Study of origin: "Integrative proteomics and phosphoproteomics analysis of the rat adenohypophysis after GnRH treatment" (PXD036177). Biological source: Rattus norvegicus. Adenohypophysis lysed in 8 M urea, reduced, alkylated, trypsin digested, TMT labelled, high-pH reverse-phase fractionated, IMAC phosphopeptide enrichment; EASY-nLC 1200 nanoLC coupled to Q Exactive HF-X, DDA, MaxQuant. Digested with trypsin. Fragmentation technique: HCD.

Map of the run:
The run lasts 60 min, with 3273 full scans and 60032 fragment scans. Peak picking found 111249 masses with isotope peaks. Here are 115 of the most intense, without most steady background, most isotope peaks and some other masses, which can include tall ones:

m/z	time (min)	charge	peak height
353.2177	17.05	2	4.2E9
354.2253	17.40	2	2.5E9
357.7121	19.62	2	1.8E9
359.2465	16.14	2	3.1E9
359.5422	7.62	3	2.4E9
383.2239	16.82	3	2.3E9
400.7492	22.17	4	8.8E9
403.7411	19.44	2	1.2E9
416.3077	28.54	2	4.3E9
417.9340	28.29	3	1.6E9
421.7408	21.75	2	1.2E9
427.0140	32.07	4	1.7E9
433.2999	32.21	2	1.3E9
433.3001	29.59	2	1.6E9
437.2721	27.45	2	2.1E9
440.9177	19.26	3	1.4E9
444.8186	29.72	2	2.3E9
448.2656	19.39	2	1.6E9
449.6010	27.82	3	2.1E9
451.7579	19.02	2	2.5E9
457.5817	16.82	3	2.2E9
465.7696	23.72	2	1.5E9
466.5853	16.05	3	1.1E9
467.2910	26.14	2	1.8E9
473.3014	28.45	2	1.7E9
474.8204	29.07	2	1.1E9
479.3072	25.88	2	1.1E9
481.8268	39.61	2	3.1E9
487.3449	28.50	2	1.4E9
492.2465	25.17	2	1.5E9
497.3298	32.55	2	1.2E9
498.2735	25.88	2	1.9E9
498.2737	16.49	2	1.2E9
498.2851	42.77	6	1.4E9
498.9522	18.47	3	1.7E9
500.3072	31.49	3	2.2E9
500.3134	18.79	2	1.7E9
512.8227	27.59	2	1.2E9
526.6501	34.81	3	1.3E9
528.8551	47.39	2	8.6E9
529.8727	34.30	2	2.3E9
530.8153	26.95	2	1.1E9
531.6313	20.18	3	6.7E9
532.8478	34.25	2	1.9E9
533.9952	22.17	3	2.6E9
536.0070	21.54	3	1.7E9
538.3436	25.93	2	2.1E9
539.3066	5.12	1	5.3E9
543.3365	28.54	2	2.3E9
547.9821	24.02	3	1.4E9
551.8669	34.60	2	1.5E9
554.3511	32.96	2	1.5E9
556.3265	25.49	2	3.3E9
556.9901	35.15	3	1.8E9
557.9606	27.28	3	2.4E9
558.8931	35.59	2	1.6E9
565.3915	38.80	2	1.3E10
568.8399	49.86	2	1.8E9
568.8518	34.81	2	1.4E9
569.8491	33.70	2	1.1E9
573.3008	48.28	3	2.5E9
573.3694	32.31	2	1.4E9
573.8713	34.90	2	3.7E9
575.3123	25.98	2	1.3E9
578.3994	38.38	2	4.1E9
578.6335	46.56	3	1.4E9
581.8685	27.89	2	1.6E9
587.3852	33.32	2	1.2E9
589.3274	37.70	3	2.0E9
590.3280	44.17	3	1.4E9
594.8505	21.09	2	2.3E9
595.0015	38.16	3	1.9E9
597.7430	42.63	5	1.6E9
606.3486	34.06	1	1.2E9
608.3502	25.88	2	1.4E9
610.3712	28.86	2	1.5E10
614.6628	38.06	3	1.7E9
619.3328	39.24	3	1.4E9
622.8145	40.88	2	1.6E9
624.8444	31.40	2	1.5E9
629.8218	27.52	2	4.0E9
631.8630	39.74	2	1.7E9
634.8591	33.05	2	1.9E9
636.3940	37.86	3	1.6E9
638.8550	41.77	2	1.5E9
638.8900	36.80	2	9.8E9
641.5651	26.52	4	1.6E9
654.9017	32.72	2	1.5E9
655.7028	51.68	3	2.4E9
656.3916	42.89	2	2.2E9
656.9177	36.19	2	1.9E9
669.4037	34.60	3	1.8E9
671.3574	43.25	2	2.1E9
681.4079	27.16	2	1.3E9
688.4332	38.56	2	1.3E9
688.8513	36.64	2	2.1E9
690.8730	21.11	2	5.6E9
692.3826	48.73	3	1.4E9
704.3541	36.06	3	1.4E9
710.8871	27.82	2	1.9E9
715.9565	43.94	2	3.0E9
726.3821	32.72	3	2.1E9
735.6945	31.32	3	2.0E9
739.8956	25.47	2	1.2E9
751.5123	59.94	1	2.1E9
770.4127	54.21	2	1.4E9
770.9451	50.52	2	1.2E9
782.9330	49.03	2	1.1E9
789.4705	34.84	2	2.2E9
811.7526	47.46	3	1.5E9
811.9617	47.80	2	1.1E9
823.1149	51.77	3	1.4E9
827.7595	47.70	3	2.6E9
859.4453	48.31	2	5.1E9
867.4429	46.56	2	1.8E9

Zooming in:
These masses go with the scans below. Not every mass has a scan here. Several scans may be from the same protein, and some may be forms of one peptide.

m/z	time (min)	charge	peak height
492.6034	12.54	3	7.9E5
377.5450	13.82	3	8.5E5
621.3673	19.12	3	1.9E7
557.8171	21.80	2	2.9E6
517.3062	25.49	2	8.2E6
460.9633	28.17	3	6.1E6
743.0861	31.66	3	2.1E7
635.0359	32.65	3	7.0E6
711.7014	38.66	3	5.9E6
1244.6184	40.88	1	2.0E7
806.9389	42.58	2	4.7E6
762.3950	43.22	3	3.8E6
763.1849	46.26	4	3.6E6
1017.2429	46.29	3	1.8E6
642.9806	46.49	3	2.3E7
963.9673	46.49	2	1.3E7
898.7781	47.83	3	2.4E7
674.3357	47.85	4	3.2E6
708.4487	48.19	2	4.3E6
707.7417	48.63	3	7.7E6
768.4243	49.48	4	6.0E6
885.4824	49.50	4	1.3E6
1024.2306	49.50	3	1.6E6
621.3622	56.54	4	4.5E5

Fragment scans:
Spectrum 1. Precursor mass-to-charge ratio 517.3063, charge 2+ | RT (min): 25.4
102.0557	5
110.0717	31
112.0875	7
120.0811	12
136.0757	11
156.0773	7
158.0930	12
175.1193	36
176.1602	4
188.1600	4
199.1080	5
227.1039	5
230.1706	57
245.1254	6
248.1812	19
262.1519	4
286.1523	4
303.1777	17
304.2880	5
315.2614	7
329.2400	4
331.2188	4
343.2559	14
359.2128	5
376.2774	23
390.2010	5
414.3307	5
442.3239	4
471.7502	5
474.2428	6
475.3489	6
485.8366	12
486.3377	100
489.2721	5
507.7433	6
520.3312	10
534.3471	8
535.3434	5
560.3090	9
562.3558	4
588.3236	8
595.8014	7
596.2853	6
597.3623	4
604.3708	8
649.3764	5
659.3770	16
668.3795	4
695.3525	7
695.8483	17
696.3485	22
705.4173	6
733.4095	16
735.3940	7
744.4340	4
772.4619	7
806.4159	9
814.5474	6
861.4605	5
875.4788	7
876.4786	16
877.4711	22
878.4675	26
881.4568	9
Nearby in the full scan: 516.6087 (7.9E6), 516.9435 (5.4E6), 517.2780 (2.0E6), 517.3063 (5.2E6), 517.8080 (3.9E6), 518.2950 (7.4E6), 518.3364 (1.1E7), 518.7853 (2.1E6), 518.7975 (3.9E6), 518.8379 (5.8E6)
Annotation: 175.1193: y1 +R; 262.1519: y2 +S; 390.2010: b1 +(tmt)-C(cam); 489.2721: b2 +V; 560.3090: b3 +A; 659.3770: b4 +V; 772.4619: b5 +L; 158.0930: y1-17; 245.1254: y2-17; 112.0875: imm. R-17; 230.1706: cleaved tag
Best hit: (tmt)-C(cam)VAVLSR (90%)
Protein: DnaJ heat shock protein family (Hsp40) member C13 (Dnajc13, A0A8I6AFJ7)

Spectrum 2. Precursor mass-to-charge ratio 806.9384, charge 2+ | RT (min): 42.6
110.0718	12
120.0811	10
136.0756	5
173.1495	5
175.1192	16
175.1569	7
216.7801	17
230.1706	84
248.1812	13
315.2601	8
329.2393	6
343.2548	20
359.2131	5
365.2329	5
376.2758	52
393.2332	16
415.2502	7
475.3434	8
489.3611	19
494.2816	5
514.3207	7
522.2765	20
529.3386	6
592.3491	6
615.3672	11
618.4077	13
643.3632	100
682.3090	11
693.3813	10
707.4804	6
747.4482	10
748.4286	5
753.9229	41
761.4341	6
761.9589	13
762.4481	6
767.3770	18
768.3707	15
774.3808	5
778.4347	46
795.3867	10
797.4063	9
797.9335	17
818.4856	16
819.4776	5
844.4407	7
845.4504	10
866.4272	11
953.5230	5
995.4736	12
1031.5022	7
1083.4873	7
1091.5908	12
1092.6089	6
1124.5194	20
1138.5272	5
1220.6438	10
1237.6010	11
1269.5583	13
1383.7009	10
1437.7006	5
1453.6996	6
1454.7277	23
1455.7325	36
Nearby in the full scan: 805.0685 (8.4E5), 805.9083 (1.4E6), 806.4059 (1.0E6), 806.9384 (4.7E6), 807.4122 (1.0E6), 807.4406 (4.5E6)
Annotation: 376.2758: y1 +K(tmt); 489.3611: y2 +I; 618.4077: y3 +E; 747.4482: y4 +E; 818.4856: y5 +A; 1091.5908: y7 +C(cam)L; 1220.6438: y8 +E; 393.2332: b1 +(tmt)-Y; 522.2765: b2 +E; 682.3090: b3 +C(cam); 795.3867: b4 +L; 866.4272: b5 +A; 995.4736: b6 +E; 1124.5194: b7 +E; 1237.6010: b8 +I; 494.2816: a2; 797.9335: p-18(2+); 136.0756: imm. Y; 230.1706: cleaved tag
Best hit: (tmt)-YEC(cam)LAEEIK(tmt) (99%)
Protein: DnaJ heat shock protein family (Hsp40) member C13 (Dnajc13, A0A8I6AFJ7)

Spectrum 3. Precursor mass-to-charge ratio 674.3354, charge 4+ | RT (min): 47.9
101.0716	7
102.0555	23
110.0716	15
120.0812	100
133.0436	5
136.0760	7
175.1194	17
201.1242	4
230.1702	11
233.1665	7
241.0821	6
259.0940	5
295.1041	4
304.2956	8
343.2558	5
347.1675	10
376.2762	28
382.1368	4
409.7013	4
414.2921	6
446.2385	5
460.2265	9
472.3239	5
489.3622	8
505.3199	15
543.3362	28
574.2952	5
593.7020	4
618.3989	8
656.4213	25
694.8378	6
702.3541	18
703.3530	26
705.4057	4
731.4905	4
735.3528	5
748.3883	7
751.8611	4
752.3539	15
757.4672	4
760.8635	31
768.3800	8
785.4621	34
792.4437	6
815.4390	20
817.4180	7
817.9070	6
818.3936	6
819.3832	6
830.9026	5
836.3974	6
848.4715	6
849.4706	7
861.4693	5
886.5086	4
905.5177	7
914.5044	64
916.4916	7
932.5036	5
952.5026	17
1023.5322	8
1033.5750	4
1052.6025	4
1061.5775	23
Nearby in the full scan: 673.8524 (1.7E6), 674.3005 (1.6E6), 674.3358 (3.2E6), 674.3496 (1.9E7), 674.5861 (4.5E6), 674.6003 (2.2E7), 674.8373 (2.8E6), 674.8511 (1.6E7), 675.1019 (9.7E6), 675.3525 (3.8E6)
Annotation: 175.1194: y1 +R; 792.4437: y7; 905.5177: y8 +L; 830.9026: y14(2+); 460.2265: b2 +(tmt)-DD; 735.3528: b4 +FQ; 836.3974: b5 +T; 818.3936: b5-18; 819.3832: b5-17; 101.0716: imm. Q; 102.0555: imm. E; 110.0716: imm. H; 120.0812: imm. F; 133.0436: imm. C(cam); 230.1702: cleaved tag
Best hit: (tmt)-DDFQTVVSEQC(cam)NHLQAIFASR (90%)
Protein: Glypican 4 (Gpc4, Q642B0)

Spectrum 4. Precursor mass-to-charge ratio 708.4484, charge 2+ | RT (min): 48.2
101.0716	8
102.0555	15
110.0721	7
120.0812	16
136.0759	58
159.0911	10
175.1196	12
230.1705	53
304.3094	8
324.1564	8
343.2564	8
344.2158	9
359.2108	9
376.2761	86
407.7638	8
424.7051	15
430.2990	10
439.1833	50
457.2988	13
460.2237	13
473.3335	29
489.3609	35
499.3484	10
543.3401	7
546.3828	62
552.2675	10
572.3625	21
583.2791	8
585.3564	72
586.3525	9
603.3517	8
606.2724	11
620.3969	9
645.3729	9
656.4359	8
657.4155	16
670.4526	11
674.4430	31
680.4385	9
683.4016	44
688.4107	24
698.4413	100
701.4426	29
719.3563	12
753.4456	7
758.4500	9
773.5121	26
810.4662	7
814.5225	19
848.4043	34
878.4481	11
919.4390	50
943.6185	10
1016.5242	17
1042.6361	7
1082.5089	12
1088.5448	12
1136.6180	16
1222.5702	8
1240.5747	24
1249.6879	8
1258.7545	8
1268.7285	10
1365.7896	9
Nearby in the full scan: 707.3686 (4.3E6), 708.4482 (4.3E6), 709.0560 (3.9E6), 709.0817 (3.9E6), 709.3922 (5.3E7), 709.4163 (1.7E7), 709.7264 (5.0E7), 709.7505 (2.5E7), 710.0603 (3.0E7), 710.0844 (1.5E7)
Annotation: 376.2761: y1 +K(tmt); 359.2108: b1 +(tmt)-E; 543.3401: b3 +AI; 102.0555: imm. E; 230.1705: cleaved tag
Best hit: (tmt)-EAIAALLEK(tmt) (45%) / (tmt)-NRQLQGLK(tmt) as its M+1 isotope (30%)
More than one sequence is compatible with the scan.
Protein: Unconventional myosin-IXb (Myo9b, Q63358), if the peptide is right

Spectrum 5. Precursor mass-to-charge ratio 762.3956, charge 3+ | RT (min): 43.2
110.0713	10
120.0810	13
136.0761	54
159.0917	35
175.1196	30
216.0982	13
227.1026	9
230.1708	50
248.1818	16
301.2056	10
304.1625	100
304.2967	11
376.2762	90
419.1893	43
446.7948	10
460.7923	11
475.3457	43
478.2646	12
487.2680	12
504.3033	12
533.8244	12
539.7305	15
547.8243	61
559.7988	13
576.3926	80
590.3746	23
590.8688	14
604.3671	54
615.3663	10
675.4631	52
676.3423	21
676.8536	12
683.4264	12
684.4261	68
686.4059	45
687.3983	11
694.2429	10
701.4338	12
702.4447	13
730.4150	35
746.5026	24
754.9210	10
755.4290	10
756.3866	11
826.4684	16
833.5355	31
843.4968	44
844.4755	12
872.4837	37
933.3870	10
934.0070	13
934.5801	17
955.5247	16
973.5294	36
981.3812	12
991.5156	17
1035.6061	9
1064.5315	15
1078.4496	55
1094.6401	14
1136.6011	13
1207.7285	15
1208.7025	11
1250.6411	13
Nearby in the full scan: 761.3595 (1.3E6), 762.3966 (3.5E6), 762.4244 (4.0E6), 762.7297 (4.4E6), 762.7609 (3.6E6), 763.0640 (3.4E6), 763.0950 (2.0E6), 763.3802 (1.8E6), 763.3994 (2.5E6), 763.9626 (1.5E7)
Annotation: 175.1196: y1 +R; 304.1625: y2 +E; 419.1893: y3 +D; 694.2429: y5 +C(cam)N(deam); 1078.4496: y9; 539.7305: y9(2+); 460.7923: b3(2+) +(tmt)-K(tmt)FW; 504.3033: b4(2+) +S; 1094.6401: b5 +S; 547.8243: b5(2+); 1207.7285: b6 +L; 604.3671: b6(2+); 991.5156: b13(2+); 687.3983: b8-18(2+); 756.3866: p-18(3+); 120.0810: imm. F; 159.0917: imm. W; 230.1708: cleaved tag
Best hit: (tmt)-K(tmt)FWSSLPSTVC(cam)N(deam)DER (99%)
Protein: Glypican 4 (Gpc4, Q642B0)

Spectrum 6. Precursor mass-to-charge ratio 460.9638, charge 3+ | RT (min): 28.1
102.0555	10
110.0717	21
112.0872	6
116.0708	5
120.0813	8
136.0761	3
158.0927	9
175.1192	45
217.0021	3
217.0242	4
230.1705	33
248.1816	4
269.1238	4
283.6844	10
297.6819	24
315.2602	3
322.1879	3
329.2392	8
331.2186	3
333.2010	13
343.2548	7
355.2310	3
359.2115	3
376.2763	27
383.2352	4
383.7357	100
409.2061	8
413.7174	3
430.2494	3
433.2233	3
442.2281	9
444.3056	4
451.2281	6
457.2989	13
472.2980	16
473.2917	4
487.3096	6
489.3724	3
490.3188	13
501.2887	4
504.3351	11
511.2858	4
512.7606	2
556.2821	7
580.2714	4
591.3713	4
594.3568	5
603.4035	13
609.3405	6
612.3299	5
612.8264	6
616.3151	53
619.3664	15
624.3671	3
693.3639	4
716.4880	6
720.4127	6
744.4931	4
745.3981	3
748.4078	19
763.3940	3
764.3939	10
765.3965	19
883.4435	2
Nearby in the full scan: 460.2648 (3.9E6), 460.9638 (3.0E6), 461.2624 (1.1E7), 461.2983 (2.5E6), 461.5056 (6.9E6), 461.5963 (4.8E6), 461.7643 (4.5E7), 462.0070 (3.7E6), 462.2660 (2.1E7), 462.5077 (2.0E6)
Annotation: 376.2763: y1 +K(tmt); 490.3188: y2 +N; 603.4035: y3 +L; 716.4880: y4 +L; 343.2548: b1 +(tmt)-I; 457.2989: b2 +N; 594.3568: b3 +H; 297.6819: b3(2+); 333.2010: b4(2+) +A; 473.2917: y2-17; 315.2602: a1; 322.1879: internal HAL; 110.0717: imm. H; 230.1705: cleaved tag
Best hit: (tmt)-INHALLNK(tmt) (99%)
Protein: Unconventional myosin-IXb (Myo9b, Q63358)

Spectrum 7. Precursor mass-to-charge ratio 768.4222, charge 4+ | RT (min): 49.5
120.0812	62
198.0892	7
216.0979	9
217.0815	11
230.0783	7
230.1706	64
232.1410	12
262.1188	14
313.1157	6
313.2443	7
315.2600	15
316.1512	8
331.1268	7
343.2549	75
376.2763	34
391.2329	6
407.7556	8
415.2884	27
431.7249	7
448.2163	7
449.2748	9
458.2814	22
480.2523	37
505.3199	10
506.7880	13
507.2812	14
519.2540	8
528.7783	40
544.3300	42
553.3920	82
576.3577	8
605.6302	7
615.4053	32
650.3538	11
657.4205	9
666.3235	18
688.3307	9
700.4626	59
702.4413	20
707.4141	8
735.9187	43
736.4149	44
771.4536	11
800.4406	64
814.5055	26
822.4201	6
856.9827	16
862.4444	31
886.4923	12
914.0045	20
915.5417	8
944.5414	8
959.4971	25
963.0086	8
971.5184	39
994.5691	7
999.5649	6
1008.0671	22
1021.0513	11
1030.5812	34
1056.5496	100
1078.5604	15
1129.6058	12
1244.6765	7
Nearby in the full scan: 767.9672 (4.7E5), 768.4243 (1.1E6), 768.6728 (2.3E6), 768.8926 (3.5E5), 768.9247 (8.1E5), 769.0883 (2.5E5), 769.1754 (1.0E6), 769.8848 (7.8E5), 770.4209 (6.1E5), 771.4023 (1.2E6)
Annotation: 232.1410: y2 +GR; 448.2163: y4 +SE; 519.2540: y5 +A; 666.3235: y6 +F; 862.4444: y8 +PV; 431.7249: y8(2+); 959.4971: y9 +P; 480.2523: y9(2+); 1056.5496: y10 +P; 528.7783: y10(2+); 707.4141: y11(2+) +K(tmt); 735.9187: y12(2+) +G; 800.4406: y13(2+) +E; 856.9827: y14(2+) +L; 914.0045: y15(2+) +N; 971.5184: y16(2+) +D; 1021.0513: y17(2+) +V; 1078.5604: y18(2+) +D; 343.2549: b1 +(tmt)-I; 553.3920: b3 +PL; 700.4626: b4 +F; 814.5055: b5 +N; 1030.5812: b7 +TD; 1244.6765: b9 +VD; 1008.0671: b14(2+); 216.0979: y4-17(2+); 963.0086: y16-17(2+); 315.2600: a1; 217.0815: internal TD; 230.0783: internal DN; 262.1188: internal FN; 313.1157: internal NTD-18; 316.1512: internal TDV; 331.1268: internal NTD; 391.2329: internal PPPV; 415.2884: internal GK(tmt); 544.3300: internal EGK(tmt); 688.3307: internal PLFNTD; 120.0812: imm. F; 230.1706: cleaved tag; 736.4149: y12(2+) M+1
Best hit: (tmt)-IPLFNTDVDNLEGK(tmt)PPPVFASEGR (99%)
Protein: Pseudouridylate synthase 7 homolog (Pus7, A0A8I5ZQ13)

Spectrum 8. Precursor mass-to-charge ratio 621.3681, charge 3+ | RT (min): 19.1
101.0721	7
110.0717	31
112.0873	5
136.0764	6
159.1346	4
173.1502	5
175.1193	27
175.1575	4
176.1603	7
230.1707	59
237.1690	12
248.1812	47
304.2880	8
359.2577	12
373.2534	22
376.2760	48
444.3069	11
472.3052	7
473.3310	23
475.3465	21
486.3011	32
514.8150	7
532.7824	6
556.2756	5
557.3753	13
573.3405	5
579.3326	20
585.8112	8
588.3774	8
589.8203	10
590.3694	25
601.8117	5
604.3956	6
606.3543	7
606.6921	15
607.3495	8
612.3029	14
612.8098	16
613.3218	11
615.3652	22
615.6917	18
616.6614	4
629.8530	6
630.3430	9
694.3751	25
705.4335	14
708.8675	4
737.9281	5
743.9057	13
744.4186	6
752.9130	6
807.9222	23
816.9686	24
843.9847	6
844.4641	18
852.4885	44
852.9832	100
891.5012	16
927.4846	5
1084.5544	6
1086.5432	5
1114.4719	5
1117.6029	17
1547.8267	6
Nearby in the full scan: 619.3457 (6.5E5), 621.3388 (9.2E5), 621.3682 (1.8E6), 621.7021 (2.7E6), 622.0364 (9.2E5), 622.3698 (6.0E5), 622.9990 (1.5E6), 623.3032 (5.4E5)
Annotation: 376.2760: y1 +K(tmt); 475.3465: y2 +V; 604.3956: y3 +E; 705.4335: y4 +T; 891.5012: y6 +GE; 1117.6029: y8 +PE; 737.9281: y9(2+) +K(tmt); 373.2534: b3(2+) +(tmt)-GTK(tmt); 486.3011: b5(2+) +PE; 514.8150: b6(2+) +G; 579.3326: b7(2+) +E; 629.8530: b8(2+) +T; 694.3751: b9(2+) +E; 743.9057: b10(2+) +V; 615.3652: p-18(3+); 615.6917: p-17(3+); 230.1707: cleaved tag
Best hit: (tmt)-GTK(tmt)PEGETEVK(tmt) (99%)
Protein: Spermatid perinuclear RNA-binding protein (Strbp, Q9JKU6)

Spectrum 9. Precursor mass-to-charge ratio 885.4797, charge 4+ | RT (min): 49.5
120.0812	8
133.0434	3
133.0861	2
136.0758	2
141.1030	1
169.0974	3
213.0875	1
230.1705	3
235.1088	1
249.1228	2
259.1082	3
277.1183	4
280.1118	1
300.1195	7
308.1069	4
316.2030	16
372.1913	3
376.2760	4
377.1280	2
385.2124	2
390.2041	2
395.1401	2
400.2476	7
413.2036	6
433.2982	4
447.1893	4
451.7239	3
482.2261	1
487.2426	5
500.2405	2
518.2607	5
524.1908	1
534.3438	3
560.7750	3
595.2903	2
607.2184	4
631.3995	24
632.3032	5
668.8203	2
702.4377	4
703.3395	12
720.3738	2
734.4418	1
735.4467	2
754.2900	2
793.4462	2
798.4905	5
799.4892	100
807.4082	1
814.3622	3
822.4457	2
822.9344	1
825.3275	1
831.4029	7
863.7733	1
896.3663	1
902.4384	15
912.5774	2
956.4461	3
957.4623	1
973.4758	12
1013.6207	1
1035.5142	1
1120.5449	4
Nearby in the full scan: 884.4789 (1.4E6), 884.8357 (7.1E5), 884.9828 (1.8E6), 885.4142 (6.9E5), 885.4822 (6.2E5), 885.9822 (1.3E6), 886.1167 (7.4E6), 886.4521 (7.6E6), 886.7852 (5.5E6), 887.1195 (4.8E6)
Annotation: 376.2760: y1 +K(tmt); 793.4462: y5; 822.4457: y13(2+); 133.0434: imm. C(cam); 136.0758: imm. Y; 230.1705: cleaved tag
Best hit: (tmt)-TLTGTVIDSGDGVTHVIPVAEGYVIGSC(cam)IK(tmt) with a sodium ion in place of a proton (+21.982 Da); the site is not settled (40%)
Protein: Actin-related protein 3 (Actr3, Q4V7C7), if the peptide is right

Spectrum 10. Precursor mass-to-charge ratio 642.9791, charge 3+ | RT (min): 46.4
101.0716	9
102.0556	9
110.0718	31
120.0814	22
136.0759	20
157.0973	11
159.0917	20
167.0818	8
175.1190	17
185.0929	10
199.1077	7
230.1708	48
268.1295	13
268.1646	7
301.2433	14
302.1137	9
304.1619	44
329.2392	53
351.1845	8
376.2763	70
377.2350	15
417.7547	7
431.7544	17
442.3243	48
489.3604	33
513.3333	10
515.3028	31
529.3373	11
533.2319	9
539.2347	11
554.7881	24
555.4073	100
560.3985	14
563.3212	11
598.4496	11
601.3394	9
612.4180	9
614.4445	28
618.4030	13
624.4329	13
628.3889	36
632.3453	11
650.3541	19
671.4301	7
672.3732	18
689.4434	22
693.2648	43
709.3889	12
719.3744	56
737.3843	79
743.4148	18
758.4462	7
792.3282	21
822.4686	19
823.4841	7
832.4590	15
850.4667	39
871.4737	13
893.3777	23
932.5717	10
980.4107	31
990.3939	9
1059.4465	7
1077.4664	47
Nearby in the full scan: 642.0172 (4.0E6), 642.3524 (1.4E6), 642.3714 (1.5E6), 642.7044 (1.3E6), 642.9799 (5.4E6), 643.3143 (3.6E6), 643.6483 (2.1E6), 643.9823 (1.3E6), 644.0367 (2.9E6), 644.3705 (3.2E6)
Annotation: 175.1190: y1 +R; 304.1619: y2 +E; 533.2319: y4 +ND; 693.2648: y5 +C(cam); 792.3282: y6 +V; 893.3777: y7 +T; 980.4107: y8 +S; 1077.4664: y9 +P; 539.2347: y9(2+); 377.2350: b1 +(tmt)-F; 563.3212: b2 +W; 650.3541: b3 +S; 737.3843: b4 +S; 850.4667: b5 +L; 1059.4465: y9-18; 632.3453: b3-18; 719.3744: b4-18; 832.4590: b5-18; 709.3889: a4; 822.4686: a5; 102.0556: imm. E; 120.0814: imm. F; 159.0917: imm. W; 230.1708: cleaved tag
Best hit: (tmt)-FWSSLPSTVC(cam)NDER (99%)
Protein: Glypican 4 (Gpc4, Q642B0)

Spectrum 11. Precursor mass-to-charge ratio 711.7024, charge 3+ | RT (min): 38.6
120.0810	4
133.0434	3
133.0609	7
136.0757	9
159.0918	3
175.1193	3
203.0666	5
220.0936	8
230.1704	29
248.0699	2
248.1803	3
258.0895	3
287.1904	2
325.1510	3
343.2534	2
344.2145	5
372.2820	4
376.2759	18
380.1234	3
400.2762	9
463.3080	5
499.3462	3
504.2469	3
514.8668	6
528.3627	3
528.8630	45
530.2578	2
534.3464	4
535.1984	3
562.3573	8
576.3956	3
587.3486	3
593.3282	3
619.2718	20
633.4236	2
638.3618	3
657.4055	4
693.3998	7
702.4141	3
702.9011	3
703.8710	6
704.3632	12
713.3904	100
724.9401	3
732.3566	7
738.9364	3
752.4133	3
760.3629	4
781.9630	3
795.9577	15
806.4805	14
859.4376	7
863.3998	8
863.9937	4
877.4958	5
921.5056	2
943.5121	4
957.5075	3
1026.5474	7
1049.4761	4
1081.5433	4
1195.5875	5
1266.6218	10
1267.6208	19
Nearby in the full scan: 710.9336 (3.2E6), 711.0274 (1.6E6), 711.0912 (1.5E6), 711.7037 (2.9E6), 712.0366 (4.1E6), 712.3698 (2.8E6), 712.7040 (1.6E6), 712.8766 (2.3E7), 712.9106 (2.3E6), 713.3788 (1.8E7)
Annotation: 133.0609: y1 +N; 220.0936: y2 +S; 380.1234: y3 +C(cam); 287.1904: b1 +(tmt)-G; 400.2762: b2 +L; 499.3462: b3 +V; 528.8630: b6(2+) +TVK(tmt); 657.4055: b8(2+) +PC(cam); 738.9364: b9(2+) +Y; 795.9577: b10(2+) +N; 877.4958: b11(2+) +Y; 957.5075: b12(2+) +C(cam); 203.0666: y2-17; 372.2820: a2; 535.1984: internal PC(cam)YN; 133.0434: imm. C(cam); 136.0757: imm. Y; 230.1704: cleaved tag
Best hit: (tmt)-GLVTVK(tmt)PC(cam)YNYC(cam)SN (99%)
Protein: Glypican 4 (Gpc4, Q642B0)

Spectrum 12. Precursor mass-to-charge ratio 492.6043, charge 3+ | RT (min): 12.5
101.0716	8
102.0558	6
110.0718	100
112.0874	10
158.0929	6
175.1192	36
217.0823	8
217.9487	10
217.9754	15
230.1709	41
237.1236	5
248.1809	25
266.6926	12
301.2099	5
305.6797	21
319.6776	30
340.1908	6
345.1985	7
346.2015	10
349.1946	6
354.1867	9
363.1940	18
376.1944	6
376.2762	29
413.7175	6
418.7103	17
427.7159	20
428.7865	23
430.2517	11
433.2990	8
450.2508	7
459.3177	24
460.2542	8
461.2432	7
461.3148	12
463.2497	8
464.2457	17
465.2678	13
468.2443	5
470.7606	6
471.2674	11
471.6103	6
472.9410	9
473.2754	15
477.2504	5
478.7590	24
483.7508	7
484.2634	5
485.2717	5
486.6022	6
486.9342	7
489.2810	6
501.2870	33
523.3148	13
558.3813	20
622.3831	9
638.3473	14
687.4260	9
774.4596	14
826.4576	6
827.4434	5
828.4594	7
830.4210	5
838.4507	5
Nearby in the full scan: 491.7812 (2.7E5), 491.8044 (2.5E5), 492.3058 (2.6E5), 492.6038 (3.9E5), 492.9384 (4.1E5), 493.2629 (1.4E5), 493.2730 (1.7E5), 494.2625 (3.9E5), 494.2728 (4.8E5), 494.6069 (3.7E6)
Annotation: 376.2762: y1 +K(tmt); 523.3148: y2 +M(ox); 622.3831: y3 +V; 838.4507: y5 +SE; 301.2099: b1 +(tmt)-A; 430.2517: b2 +E; 501.2870: b3 +A; 638.3473: b4 +H; 319.6776: b4(2+); 363.1940: b5(2+) +S; 427.7159: b6(2+) +E; 477.2504: b7(2+) +V; 459.3177: y2-64; 558.3813: y3-64; 687.4260: y4-64; 774.4596: y5-64; 354.1867: b5-18(2+); 418.7103: b6-18(2+); 468.2443: b7-18(2+); 486.6022: p-18(3+); 486.9342: p-17(3+); 102.0558: imm. E; 110.0718: imm. H; 230.1709: cleaved tag
Best hit: (tmt)-AEAHSEVM(ox)K(tmt) (99%)
Protein: Family with sequence similarity 98, member C (Fam98c, F1LQ27)

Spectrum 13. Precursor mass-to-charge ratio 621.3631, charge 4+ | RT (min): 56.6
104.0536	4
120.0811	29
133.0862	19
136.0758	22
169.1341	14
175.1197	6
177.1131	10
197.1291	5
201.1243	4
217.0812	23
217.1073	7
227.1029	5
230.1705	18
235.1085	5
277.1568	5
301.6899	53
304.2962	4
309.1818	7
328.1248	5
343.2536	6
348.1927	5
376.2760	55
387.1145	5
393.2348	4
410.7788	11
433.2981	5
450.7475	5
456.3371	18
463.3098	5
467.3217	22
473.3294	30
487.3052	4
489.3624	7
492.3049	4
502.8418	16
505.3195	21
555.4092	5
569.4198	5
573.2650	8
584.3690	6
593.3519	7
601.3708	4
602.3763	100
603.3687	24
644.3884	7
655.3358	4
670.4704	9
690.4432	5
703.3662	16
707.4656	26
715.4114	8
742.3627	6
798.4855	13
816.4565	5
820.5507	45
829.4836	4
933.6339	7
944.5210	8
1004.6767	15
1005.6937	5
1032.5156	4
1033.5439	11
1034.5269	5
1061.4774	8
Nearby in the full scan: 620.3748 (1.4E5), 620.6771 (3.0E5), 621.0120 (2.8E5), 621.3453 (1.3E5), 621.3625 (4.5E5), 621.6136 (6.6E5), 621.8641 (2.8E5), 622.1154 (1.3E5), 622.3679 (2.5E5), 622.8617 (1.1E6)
Annotation: 376.2760: y1 +K(tmt); 505.3195: y2 +E; 602.3763: y3 +P; 301.6899: y3(2+); 798.4855: y5 +PV; 343.2536: b1 +(tmt)-I; 456.3371: b2 +L; 707.4656: b5 +PPG; 820.5507: b6 +L; 933.6339: b7 +L; 1004.6767: b8 +A; 487.3052: y2-18; 169.1341: internal PV-28; 197.1291: internal PV; 227.1029: internal PE; 235.1085: internal AY; 277.1568: internal YL; 348.1927: internal LAY; 136.0758: imm. Y; 230.1705: cleaved tag
Best hit: (tmt)-ILPPGLLAYLDSSDPVPEK(tmt) (99%)
Protein: DnaJ heat shock protein family (Hsp40) member C13 (Dnajc13, A0A8I6AFJ7)

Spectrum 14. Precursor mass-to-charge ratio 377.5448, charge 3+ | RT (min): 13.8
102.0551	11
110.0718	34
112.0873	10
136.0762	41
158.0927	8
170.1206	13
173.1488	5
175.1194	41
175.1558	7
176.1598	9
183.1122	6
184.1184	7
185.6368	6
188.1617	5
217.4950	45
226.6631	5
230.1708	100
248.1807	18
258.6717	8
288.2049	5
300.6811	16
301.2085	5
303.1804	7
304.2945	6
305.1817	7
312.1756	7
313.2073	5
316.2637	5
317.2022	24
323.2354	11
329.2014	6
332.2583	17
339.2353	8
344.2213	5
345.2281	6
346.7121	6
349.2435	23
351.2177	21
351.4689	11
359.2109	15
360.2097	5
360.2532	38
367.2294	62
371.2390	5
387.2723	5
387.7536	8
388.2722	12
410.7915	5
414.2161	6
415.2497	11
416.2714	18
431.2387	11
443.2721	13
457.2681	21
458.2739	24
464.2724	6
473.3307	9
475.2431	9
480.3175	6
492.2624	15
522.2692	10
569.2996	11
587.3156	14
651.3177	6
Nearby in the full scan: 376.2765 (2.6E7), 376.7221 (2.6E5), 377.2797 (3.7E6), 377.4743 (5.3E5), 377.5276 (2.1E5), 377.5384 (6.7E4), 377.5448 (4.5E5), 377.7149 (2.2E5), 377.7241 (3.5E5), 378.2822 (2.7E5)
Annotation: 175.1194: y1 +R; 288.2049: y2 +I; 522.2692: y4 +SM(ox); 651.3177: y5 +E; 367.2294: b1 +(tmt)-H; 184.1184: b1(2+); 480.3175: b2 +I; 305.1817: b3(2+) +E; 158.0927: y1-17; 371.2390: y3-64; 458.2739: y4-64; 587.3156: y5-64; 339.2353: a1; 102.0551: imm. E; 110.0718: imm. H; 112.0873: imm. R-17; 230.1708: cleaved tag
Best hit: (tmt)-HIESM(ox)IR (60%) / (tmt)-HLESM(ox)LR (35%)
The sequence fits with Ile and with Leu.
Protein: DNA replication licensing factor MCM2 (Mcm2, D3ZP96)

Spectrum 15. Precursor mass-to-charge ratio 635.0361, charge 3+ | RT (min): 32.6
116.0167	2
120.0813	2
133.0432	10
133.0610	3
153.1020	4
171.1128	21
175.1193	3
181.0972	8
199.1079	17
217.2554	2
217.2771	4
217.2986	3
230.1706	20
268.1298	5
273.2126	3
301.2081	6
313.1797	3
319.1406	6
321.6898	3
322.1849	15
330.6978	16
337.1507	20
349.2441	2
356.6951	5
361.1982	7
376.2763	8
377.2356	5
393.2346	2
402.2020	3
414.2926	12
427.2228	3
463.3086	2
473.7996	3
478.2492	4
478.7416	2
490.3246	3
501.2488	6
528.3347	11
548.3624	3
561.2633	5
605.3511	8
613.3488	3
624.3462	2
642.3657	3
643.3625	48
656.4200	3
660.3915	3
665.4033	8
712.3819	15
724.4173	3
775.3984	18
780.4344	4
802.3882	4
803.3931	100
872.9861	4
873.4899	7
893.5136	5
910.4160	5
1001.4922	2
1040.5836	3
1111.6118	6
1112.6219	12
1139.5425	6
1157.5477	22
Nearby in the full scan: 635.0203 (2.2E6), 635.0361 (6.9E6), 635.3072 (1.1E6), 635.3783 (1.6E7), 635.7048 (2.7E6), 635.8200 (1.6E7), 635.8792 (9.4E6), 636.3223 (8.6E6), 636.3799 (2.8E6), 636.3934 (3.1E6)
Annotation: 376.2763: y1 +K(tmt); 548.3624: y3 +AT; 473.7996: y6(2+) +REI; 624.3462: y9(2+) +EGD; 301.2081: b1 +(tmt)-A; 414.2926: b2 +I; 656.4200: b4 +IE; 273.2126: a1; 230.1706: cleaved tag
Best hit: (tmt)-AIIEEGDREIATK(tmt) (90%)
Protein: DnaJ heat shock protein family (Hsp40) member C13 (Dnajc13, A0A8I6AFJ7)
Likely interfering peptide: (tmt)-FIDTTSK(tmt), 2+, precursor 635.38. Ions: 463.3086: y2; 490.3246: b2; 605.3511: b3; 665.4033: y4; 780.4344: y5; 893.5136: y6

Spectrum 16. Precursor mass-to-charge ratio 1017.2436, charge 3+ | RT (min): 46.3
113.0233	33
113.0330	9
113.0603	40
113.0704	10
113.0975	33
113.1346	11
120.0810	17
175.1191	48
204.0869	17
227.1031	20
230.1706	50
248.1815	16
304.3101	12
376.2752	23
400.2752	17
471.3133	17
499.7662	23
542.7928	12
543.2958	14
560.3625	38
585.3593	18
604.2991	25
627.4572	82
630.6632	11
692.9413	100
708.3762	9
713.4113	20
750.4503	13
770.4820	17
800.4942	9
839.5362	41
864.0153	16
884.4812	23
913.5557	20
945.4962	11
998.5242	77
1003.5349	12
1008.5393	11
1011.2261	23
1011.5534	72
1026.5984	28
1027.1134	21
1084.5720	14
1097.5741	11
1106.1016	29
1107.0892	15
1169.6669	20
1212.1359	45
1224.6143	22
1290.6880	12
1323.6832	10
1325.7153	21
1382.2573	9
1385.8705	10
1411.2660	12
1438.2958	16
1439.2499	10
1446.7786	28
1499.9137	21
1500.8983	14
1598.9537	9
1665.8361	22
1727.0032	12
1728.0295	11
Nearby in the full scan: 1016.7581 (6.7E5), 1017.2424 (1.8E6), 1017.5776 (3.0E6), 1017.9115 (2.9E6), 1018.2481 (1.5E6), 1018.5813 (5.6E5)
Annotation: 175.1191: y1 +R; 627.4572: y5; 839.5362: y7 +PD; 692.9413: y10(2+) +TSK(tmt); 1499.9137: y11 +D; 750.4503: y11(2+); 1598.9537: y12 +V; 1727.0032: y13 +Q; 864.0153: y13(2+); 913.5557: y14(2+) +V; 1026.5984: y16(2+) +PE; 1325.7153: y22(2+); 1382.2573: y23(2+) +L; 400.2752: b2 +(tmt)-GL; 471.3133: b3 +A; 585.3593: b4 +N; 713.4113: b5 +Q; 884.4812: b7 +GN; 998.5242: b8 +N; 1224.6143: b10 +PE; 1323.6832: b11 +V; 1665.8361: b14 +QVD; 1106.1016: b17(2+) +TSK(tmt); 1212.1359: b19(2+) +PD; 1438.2958: b23(2+); 1097.5741: b17-17(2+); 1011.2261: p-18(3+); 1011.5534: p-17(3+); 227.1031: internal PE; 230.1706: cleaved tag
Best hit: (tmt)-GLANQGNNPEVQVDTSK(tmt)PDILILR (99%)
Protein: Glypican 4 (Gpc4, Q642B0)

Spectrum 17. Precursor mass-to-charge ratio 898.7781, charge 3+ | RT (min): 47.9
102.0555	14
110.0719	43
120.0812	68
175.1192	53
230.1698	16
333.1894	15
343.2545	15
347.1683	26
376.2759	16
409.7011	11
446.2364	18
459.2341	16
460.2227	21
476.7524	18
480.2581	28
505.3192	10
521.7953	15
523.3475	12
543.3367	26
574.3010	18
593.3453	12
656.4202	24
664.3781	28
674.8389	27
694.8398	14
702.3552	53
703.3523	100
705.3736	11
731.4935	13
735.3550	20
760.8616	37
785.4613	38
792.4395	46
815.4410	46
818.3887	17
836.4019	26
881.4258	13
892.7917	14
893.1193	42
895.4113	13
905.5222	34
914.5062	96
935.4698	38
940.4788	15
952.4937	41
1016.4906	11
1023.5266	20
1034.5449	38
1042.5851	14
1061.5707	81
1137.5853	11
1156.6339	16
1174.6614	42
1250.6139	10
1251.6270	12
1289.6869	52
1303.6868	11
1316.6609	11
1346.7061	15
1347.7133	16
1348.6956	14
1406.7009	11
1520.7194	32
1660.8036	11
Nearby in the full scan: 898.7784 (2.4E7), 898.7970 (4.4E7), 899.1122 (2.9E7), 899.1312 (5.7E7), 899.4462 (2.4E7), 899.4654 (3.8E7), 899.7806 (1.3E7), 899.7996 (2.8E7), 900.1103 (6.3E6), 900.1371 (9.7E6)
The same neutral mass as scan 3, at another charge and at about the same time. Recurring here: scan 3's b2, b4, b5, y1, y7 and y8.
Annotation: 175.1192: y1 +R; 333.1894: y3 +AS; 480.2581: y4 +F; 593.3453: y5 +I; 664.3781: y6 +A; 792.4395: y7 +Q; 905.5222: y8 +L; 1042.5851: y9 +H; 521.7953: y9(2+); 1156.6339: y10 +N; 1316.6609: y11 +C(cam); 1660.8036: y14 +SEQ; 460.2227: b2 +(tmt)-DD; 735.3550: b4 +FQ; 836.4019: b5 +T; 935.4698: b6 +V; 1034.5449: b7 +V; 1250.6139: b9 +SE; 895.4113: b13(2+); 818.3887: b5-18; 102.0555: imm. E; 110.0719: imm. H; 120.0812: imm. F; 230.1698: cleaved tag; 1251.6270: b9 M+1
Best hit: (tmt)-DDFQTVVSEQC(cam)NHLQAIFASR (99%)
Protein: Glypican 4 (Gpc4, Q642B0)

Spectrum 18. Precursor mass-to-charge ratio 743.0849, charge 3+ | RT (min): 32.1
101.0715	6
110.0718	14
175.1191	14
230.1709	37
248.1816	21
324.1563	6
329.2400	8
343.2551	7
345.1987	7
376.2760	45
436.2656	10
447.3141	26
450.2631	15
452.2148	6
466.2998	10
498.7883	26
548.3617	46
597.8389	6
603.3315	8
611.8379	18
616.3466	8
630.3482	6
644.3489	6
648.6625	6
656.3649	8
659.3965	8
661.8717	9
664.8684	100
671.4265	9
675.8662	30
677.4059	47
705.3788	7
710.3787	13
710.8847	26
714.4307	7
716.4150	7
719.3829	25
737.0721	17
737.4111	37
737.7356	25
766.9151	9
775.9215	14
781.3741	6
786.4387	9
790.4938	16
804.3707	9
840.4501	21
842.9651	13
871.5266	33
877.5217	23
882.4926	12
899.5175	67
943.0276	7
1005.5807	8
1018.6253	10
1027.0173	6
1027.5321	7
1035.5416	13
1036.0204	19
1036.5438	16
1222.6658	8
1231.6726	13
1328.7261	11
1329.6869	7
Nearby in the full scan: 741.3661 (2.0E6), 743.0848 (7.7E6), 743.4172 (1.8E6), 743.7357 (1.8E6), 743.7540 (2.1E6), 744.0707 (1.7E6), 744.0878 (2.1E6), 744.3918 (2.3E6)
Annotation: 376.2760: y1 +K(tmt); 447.3141: y2 +A; 548.3617: y3 +T; 677.4059: y4 +E; 790.4938: y5 +L; 877.5217: y6 +S; 1005.5807: y7 +Q; 1231.6726: y9 +PE; 616.3466: y9(2+); 1328.7261: y10 +P; 664.8684: y10(2+); 345.1987: b1 +(tmt)-D; 630.3482: b3 +RE; 786.4387: b5 +VG; 899.5175: b6 +I; 450.2631: b6(2+); 498.7883: b7(2+) +P; 1222.6658: b9 +PE; 611.8379: b9(2+); 675.8662: b10(2+) +Q; 719.3829: b11(2+) +S; 775.9215: b12(2+) +L; 840.4501: b13(2+) +E; 659.3965: y4-18; 882.4926: b6-17; 710.3787: b11-18(2+); 766.9151: b12-18(2+); 871.5266: a6; 737.4111: p-17(3+); 324.1563: internal PPE; 452.2148: internal PPEQ; 101.0715: imm. Q; 230.1709: cleaved tag
Best hit: (tmt)-DREVGIPPEQSLETAK(tmt) (99%)
Protein: Actin-related protein 3 (Actr3, Q4V7C7)

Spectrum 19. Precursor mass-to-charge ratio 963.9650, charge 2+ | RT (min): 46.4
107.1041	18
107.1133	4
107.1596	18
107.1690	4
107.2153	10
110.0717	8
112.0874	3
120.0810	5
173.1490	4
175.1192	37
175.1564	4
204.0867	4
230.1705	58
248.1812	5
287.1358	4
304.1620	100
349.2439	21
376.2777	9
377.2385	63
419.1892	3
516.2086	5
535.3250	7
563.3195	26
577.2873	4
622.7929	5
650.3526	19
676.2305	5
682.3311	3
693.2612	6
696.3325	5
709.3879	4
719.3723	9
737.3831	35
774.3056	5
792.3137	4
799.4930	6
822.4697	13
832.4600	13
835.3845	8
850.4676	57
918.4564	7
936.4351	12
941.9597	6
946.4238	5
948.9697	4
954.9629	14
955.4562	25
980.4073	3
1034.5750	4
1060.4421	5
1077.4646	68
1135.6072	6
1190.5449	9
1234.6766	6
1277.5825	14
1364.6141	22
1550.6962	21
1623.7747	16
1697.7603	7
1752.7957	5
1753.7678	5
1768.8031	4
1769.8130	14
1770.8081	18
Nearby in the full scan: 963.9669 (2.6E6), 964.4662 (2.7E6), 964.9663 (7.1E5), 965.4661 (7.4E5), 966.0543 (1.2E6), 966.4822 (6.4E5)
Same neutral mass as scan 10, at another charge and at about the same time. Shared peaks include scan 10's b3, b4, b5, y1, y2, y5, y8 and y9.
Annotation: 175.1192: y1 +R; 304.1620: y2 +E; 419.1892: y3 +D; 693.2612: y5 +C(cam)N; 980.4073: y8 +STV; 1077.4646: y9 +P; 1190.5449: y10 +L; 1277.5825: y11 +S; 1364.6141: y12 +S; 1550.6962: y13 +W; 377.2385: b1 +(tmt)-F; 563.3195: b2 +W; 650.3526: b3 +S; 737.3831: b4 +S; 850.4676: b5 +L; 1135.6072: b8 +PST; 1234.6766: b9 +V; 1623.7747: b12 +C(cam)ND; 1752.7957: b13 +E; 287.1358: y2-17; 516.2086: y4-17; 676.2305: y5-17; 1060.4421: y9-17; 719.3723: b4-18; 832.4600: b5-18; 349.2439: a1; 535.3250: a2; 709.3879: a4; 822.4697: a5; 954.9629: p-18(2+); 955.4562: p-17(2+); 112.0874: imm. R-17; 120.0810: imm. F; 230.1705: cleaved tag
Best hit: (tmt)-FWSSLPSTVC(cam)NDER (99%)
Protein: Glypican 4 (Gpc4, Q642B0)

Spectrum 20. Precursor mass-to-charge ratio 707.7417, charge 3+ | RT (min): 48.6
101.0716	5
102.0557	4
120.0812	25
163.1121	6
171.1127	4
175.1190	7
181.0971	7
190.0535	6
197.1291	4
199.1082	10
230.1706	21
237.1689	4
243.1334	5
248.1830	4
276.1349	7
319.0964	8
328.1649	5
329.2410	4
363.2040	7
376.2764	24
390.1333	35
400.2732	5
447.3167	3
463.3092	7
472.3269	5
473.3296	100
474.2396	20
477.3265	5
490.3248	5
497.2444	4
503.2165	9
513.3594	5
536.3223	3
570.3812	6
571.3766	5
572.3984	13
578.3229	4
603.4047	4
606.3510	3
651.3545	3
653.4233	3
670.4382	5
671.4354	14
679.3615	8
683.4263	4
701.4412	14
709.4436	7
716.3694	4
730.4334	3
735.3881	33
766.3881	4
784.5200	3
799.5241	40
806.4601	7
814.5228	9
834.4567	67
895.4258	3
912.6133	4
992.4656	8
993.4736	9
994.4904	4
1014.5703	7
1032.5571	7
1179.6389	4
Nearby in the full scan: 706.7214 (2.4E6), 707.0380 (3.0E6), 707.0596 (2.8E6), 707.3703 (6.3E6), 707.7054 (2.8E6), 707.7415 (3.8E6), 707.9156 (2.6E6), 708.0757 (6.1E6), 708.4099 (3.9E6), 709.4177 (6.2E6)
Annotation: 376.2764: y1 +K(tmt); 473.3296: y2 +P; 237.1689: y2(2+); 572.3984: y3 +V; 701.4412: y4 +E; 814.5228: y5 +L; 329.2410: b1 +(tmt)-V; 606.3510: b3 +YN; 735.3881: b4 +E; 834.4567: b5 +V; 1032.5571: b7 +PT; 1179.6389: b8 +F; 683.4263: y4-18; 536.3223: y7-18(2+); 806.4601: y12-18(2+); 171.1127: internal PT-28; 181.0971: internal PT-18; 197.1291: internal VP; 199.1082: internal PT; 243.1334: internal LE; 276.1349: internal FQ; 474.2396: internal PTFQ; 101.0716: imm. Q; 102.0557: imm. E; 120.0812: imm. F; 230.1706: cleaved tag
Best hit: (tmt)-VYNEVPTFQLEVPK(tmt) (99%)
Protein: DnaJ heat shock protein family (Hsp40) member C13 (Dnajc13, A0A8I6AFJ7)

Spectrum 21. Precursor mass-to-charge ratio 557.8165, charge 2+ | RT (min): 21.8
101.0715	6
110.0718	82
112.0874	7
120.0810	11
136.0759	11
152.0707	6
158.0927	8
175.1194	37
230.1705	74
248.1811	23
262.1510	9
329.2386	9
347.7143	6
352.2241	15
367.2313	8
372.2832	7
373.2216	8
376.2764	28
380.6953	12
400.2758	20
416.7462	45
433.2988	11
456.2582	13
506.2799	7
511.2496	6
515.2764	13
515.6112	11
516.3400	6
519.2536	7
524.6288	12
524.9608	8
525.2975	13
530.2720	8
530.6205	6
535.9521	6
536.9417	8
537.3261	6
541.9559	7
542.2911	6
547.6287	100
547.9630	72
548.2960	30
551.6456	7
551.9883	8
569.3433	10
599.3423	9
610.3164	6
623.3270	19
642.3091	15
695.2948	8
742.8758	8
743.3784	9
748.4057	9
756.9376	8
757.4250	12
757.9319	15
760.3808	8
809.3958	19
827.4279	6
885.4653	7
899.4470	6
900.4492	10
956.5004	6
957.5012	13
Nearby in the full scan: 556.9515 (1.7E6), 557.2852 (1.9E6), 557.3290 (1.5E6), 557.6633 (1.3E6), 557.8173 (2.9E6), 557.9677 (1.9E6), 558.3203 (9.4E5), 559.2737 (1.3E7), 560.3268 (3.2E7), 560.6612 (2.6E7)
Annotation: 175.1194: y1 +R; 506.2799: y4 +SMI; 748.4057: y6 +IE; 367.2313: b1 +(tmt)-H; 827.4279: b5; 158.0927: y1-17; 110.0718: imm. H; 112.0874: imm. R-17; 230.1705: cleaved tag
Best hit: (tmt)-HIESMIR (55%) / (tmt)-HLESMLR (35%)
The sequence fits with Ile and with Leu.
Protein: DNA replication licensing factor MCM2 (Mcm2, D3ZP96)

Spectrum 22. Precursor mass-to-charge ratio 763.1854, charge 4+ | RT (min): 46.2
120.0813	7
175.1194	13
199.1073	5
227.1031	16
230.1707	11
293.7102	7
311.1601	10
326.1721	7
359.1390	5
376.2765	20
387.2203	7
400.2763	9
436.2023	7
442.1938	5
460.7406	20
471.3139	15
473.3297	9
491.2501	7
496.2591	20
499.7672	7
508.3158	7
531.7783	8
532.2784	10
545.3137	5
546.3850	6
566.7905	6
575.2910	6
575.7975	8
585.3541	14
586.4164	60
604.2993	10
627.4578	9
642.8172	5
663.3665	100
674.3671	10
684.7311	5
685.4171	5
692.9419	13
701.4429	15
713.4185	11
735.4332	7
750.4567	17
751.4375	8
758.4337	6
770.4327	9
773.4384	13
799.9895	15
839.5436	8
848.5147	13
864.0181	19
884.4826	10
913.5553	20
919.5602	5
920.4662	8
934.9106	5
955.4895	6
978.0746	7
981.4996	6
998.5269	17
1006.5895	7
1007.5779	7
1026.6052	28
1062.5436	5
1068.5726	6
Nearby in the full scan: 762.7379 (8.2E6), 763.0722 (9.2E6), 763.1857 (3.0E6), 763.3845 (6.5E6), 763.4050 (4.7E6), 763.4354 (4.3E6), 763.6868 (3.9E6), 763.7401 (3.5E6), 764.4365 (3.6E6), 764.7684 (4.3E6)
Same neutral mass as scan 16, at another charge and at about the same time. Recurring here: scan 16's y1, y5, y7, y10(2+), y11(2+), y13(2+), y14(2+) and y16(2+).
Annotation: 175.1194: y1 +R; 627.4578: y5; 839.5436: y7 +PD; 692.9419: y10(2+) +TSK(tmt); 750.4567: y11(2+) +D; 799.9895: y12(2+) +V; 864.0181: y13(2+) +Q; 913.5553: y14(2+) +V; 978.0746: y15(2+) +E; 1026.6052: y16(2+) +P; 684.7311: y16(3+); 663.3665: y22(4+); 400.2763: b2 +(tmt)-GL; 471.3139: b3 +A; 585.3541: b4 +N; 713.4185: b5 +Q; 770.4327: b6 +G; 884.4826: b7 +N; 998.5269: b8 +N; 981.4996: b8-17; 685.4171: a5; 326.1721: internal PEV; 230.1707: cleaved tag
Best hit: (tmt)-GLANQGNNPEVQVDTSK(tmt)PDILILR (99%)
Protein: Glypican 4 (Gpc4, Q642B0)

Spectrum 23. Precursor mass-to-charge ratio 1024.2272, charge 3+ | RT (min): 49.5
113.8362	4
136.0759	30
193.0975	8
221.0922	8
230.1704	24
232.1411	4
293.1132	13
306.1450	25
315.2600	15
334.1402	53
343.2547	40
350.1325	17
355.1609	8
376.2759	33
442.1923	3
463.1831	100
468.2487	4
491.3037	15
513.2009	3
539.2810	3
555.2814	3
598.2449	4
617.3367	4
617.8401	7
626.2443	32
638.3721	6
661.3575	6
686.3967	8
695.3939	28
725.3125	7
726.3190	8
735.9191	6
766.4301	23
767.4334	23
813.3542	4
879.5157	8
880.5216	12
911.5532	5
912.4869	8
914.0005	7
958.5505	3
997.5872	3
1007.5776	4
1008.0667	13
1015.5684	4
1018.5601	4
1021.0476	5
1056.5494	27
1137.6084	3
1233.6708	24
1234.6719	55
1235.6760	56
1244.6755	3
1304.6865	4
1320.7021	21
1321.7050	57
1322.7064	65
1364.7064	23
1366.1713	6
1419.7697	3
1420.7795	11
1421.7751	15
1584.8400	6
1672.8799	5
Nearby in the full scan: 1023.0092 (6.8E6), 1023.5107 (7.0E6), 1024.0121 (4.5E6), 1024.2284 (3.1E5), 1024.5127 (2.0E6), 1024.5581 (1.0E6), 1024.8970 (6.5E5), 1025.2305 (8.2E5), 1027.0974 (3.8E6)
Same neutral mass as scan 7, at another charge and at about the same time. Shared peaks include that scan's b1, b9, b14(2+), y2, y10, y12(2+), y15(2+) and y17(2+).
Annotation: 232.1411: y2 +GR; 1056.5494: y10; 735.9191: y12(2+) +GK(tmt); 914.0005: y15(2+) +NLE; 1021.0476: y17(2+) +VD; 1364.7064: y23(2+); 343.2547: b1 +(tmt)-I; 1244.6755: b9; 1008.0667: b14(2+); 315.2600: a1; 1018.5601: p-17(3+); 230.1704: cleaved tag
Best hit: (tmt)-IPLFNTDVDNLEGK(tmt)PPPVFASEGR (90%)
Protein: Pseudouridylate synthase 7 homolog (Pus7, A0A8I5ZQ13)

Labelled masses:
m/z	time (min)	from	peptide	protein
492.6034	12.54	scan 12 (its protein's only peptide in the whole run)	(tmt)-AEAHSEVM(ox)K(tmt)	Fam98c (rests on one peptide)
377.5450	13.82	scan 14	(tmt)-HIESM(ox)IR (I or L uncertain)	Mcm2
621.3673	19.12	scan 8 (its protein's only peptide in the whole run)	(tmt)-GTK(tmt)PEGETEVK(tmt)	Strbp (rests on one peptide)
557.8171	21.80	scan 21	(tmt)-HIESMIR (I or L uncertain)	Mcm2
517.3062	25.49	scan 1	(tmt)-C(cam)VAVLSR	Dnajc13
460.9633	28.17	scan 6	(tmt)-INHALLNK(tmt)	Myo9b
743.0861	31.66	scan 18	(tmt)-DREVGIPPEQSLETAK(tmt)	Actr3
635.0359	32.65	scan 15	(tmt)-AIIEEGDREIATK(tmt)	Dnajc13
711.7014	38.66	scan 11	(tmt)-GLVTVK(tmt)PC(cam)YNYC(cam)SN	Gpc4
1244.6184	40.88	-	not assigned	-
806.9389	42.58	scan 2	(tmt)-YEC(cam)LAEEIK(tmt)	Dnajc13
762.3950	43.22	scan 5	(tmt)-K(tmt)FWSSLPSTVC(cam)N(deam)DER	Gpc4
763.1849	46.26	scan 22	(tmt)-GLANQGNNPEVQVDTSK(tmt)PDILILR	Gpc4
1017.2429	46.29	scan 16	(tmt)-GLANQGNNPEVQVDTSK(tmt)PDILILR	Gpc4
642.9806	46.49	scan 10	(tmt)-FWSSLPSTVC(cam)NDER	Gpc4
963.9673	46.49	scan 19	(tmt)-FWSSLPSTVC(cam)NDER	Gpc4
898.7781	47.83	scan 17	(tmt)-DDFQTVVSEQC(cam)NHLQAIFASR	Gpc4
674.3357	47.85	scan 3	(tmt)-DDFQTVVSEQC(cam)NHLQAIFASR	Gpc4
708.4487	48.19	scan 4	(tmt)-EAIAALLEK(tmt) (only a guess)	Myo9b, if the peptide is right
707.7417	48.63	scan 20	(tmt)-VYNEVPTFQLEVPK(tmt)	Dnajc13
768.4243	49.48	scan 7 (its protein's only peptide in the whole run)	(tmt)-IPLFNTDVDNLEGK(tmt)PPPVFASEGR	Pus7 (rests on one peptide)
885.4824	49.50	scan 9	(tmt)-TLTGTVIDSGDGVTHVIPVAEGYVIGSC(cam)IK(tmt) + a sodium ion in place of a proton (+21.982 Da) (site open) (only a guess)	Actr3, if the peptide is right
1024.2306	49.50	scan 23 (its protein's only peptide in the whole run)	(tmt)-IPLFNTDVDNLEGK(tmt)PPPVFASEGR	Pus7 (rests on one peptide)
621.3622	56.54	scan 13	(tmt)-ILPPGLLAYLDSSDPVPEK(tmt)	Dnajc13

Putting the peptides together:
- Scans 1, 2, 13, 15 and 20: 5 peptides of DnaJ heat shock protein family (Hsp40) member C13 (Dnajc13, A0A8I6AFJ7). These scans cover residues 587-599, 655-673, 826-834, 1464-1470 and 1703-1716 of its 2251 residues.
- Scans 3, 5, 10, 11, 16, 17, 19 and 22: 5 peptides of Glypican 4 (Gpc4, Q642B0). These scans cover residues 81-101, 259-272, 398-412 and 440-463 of its 557 residues.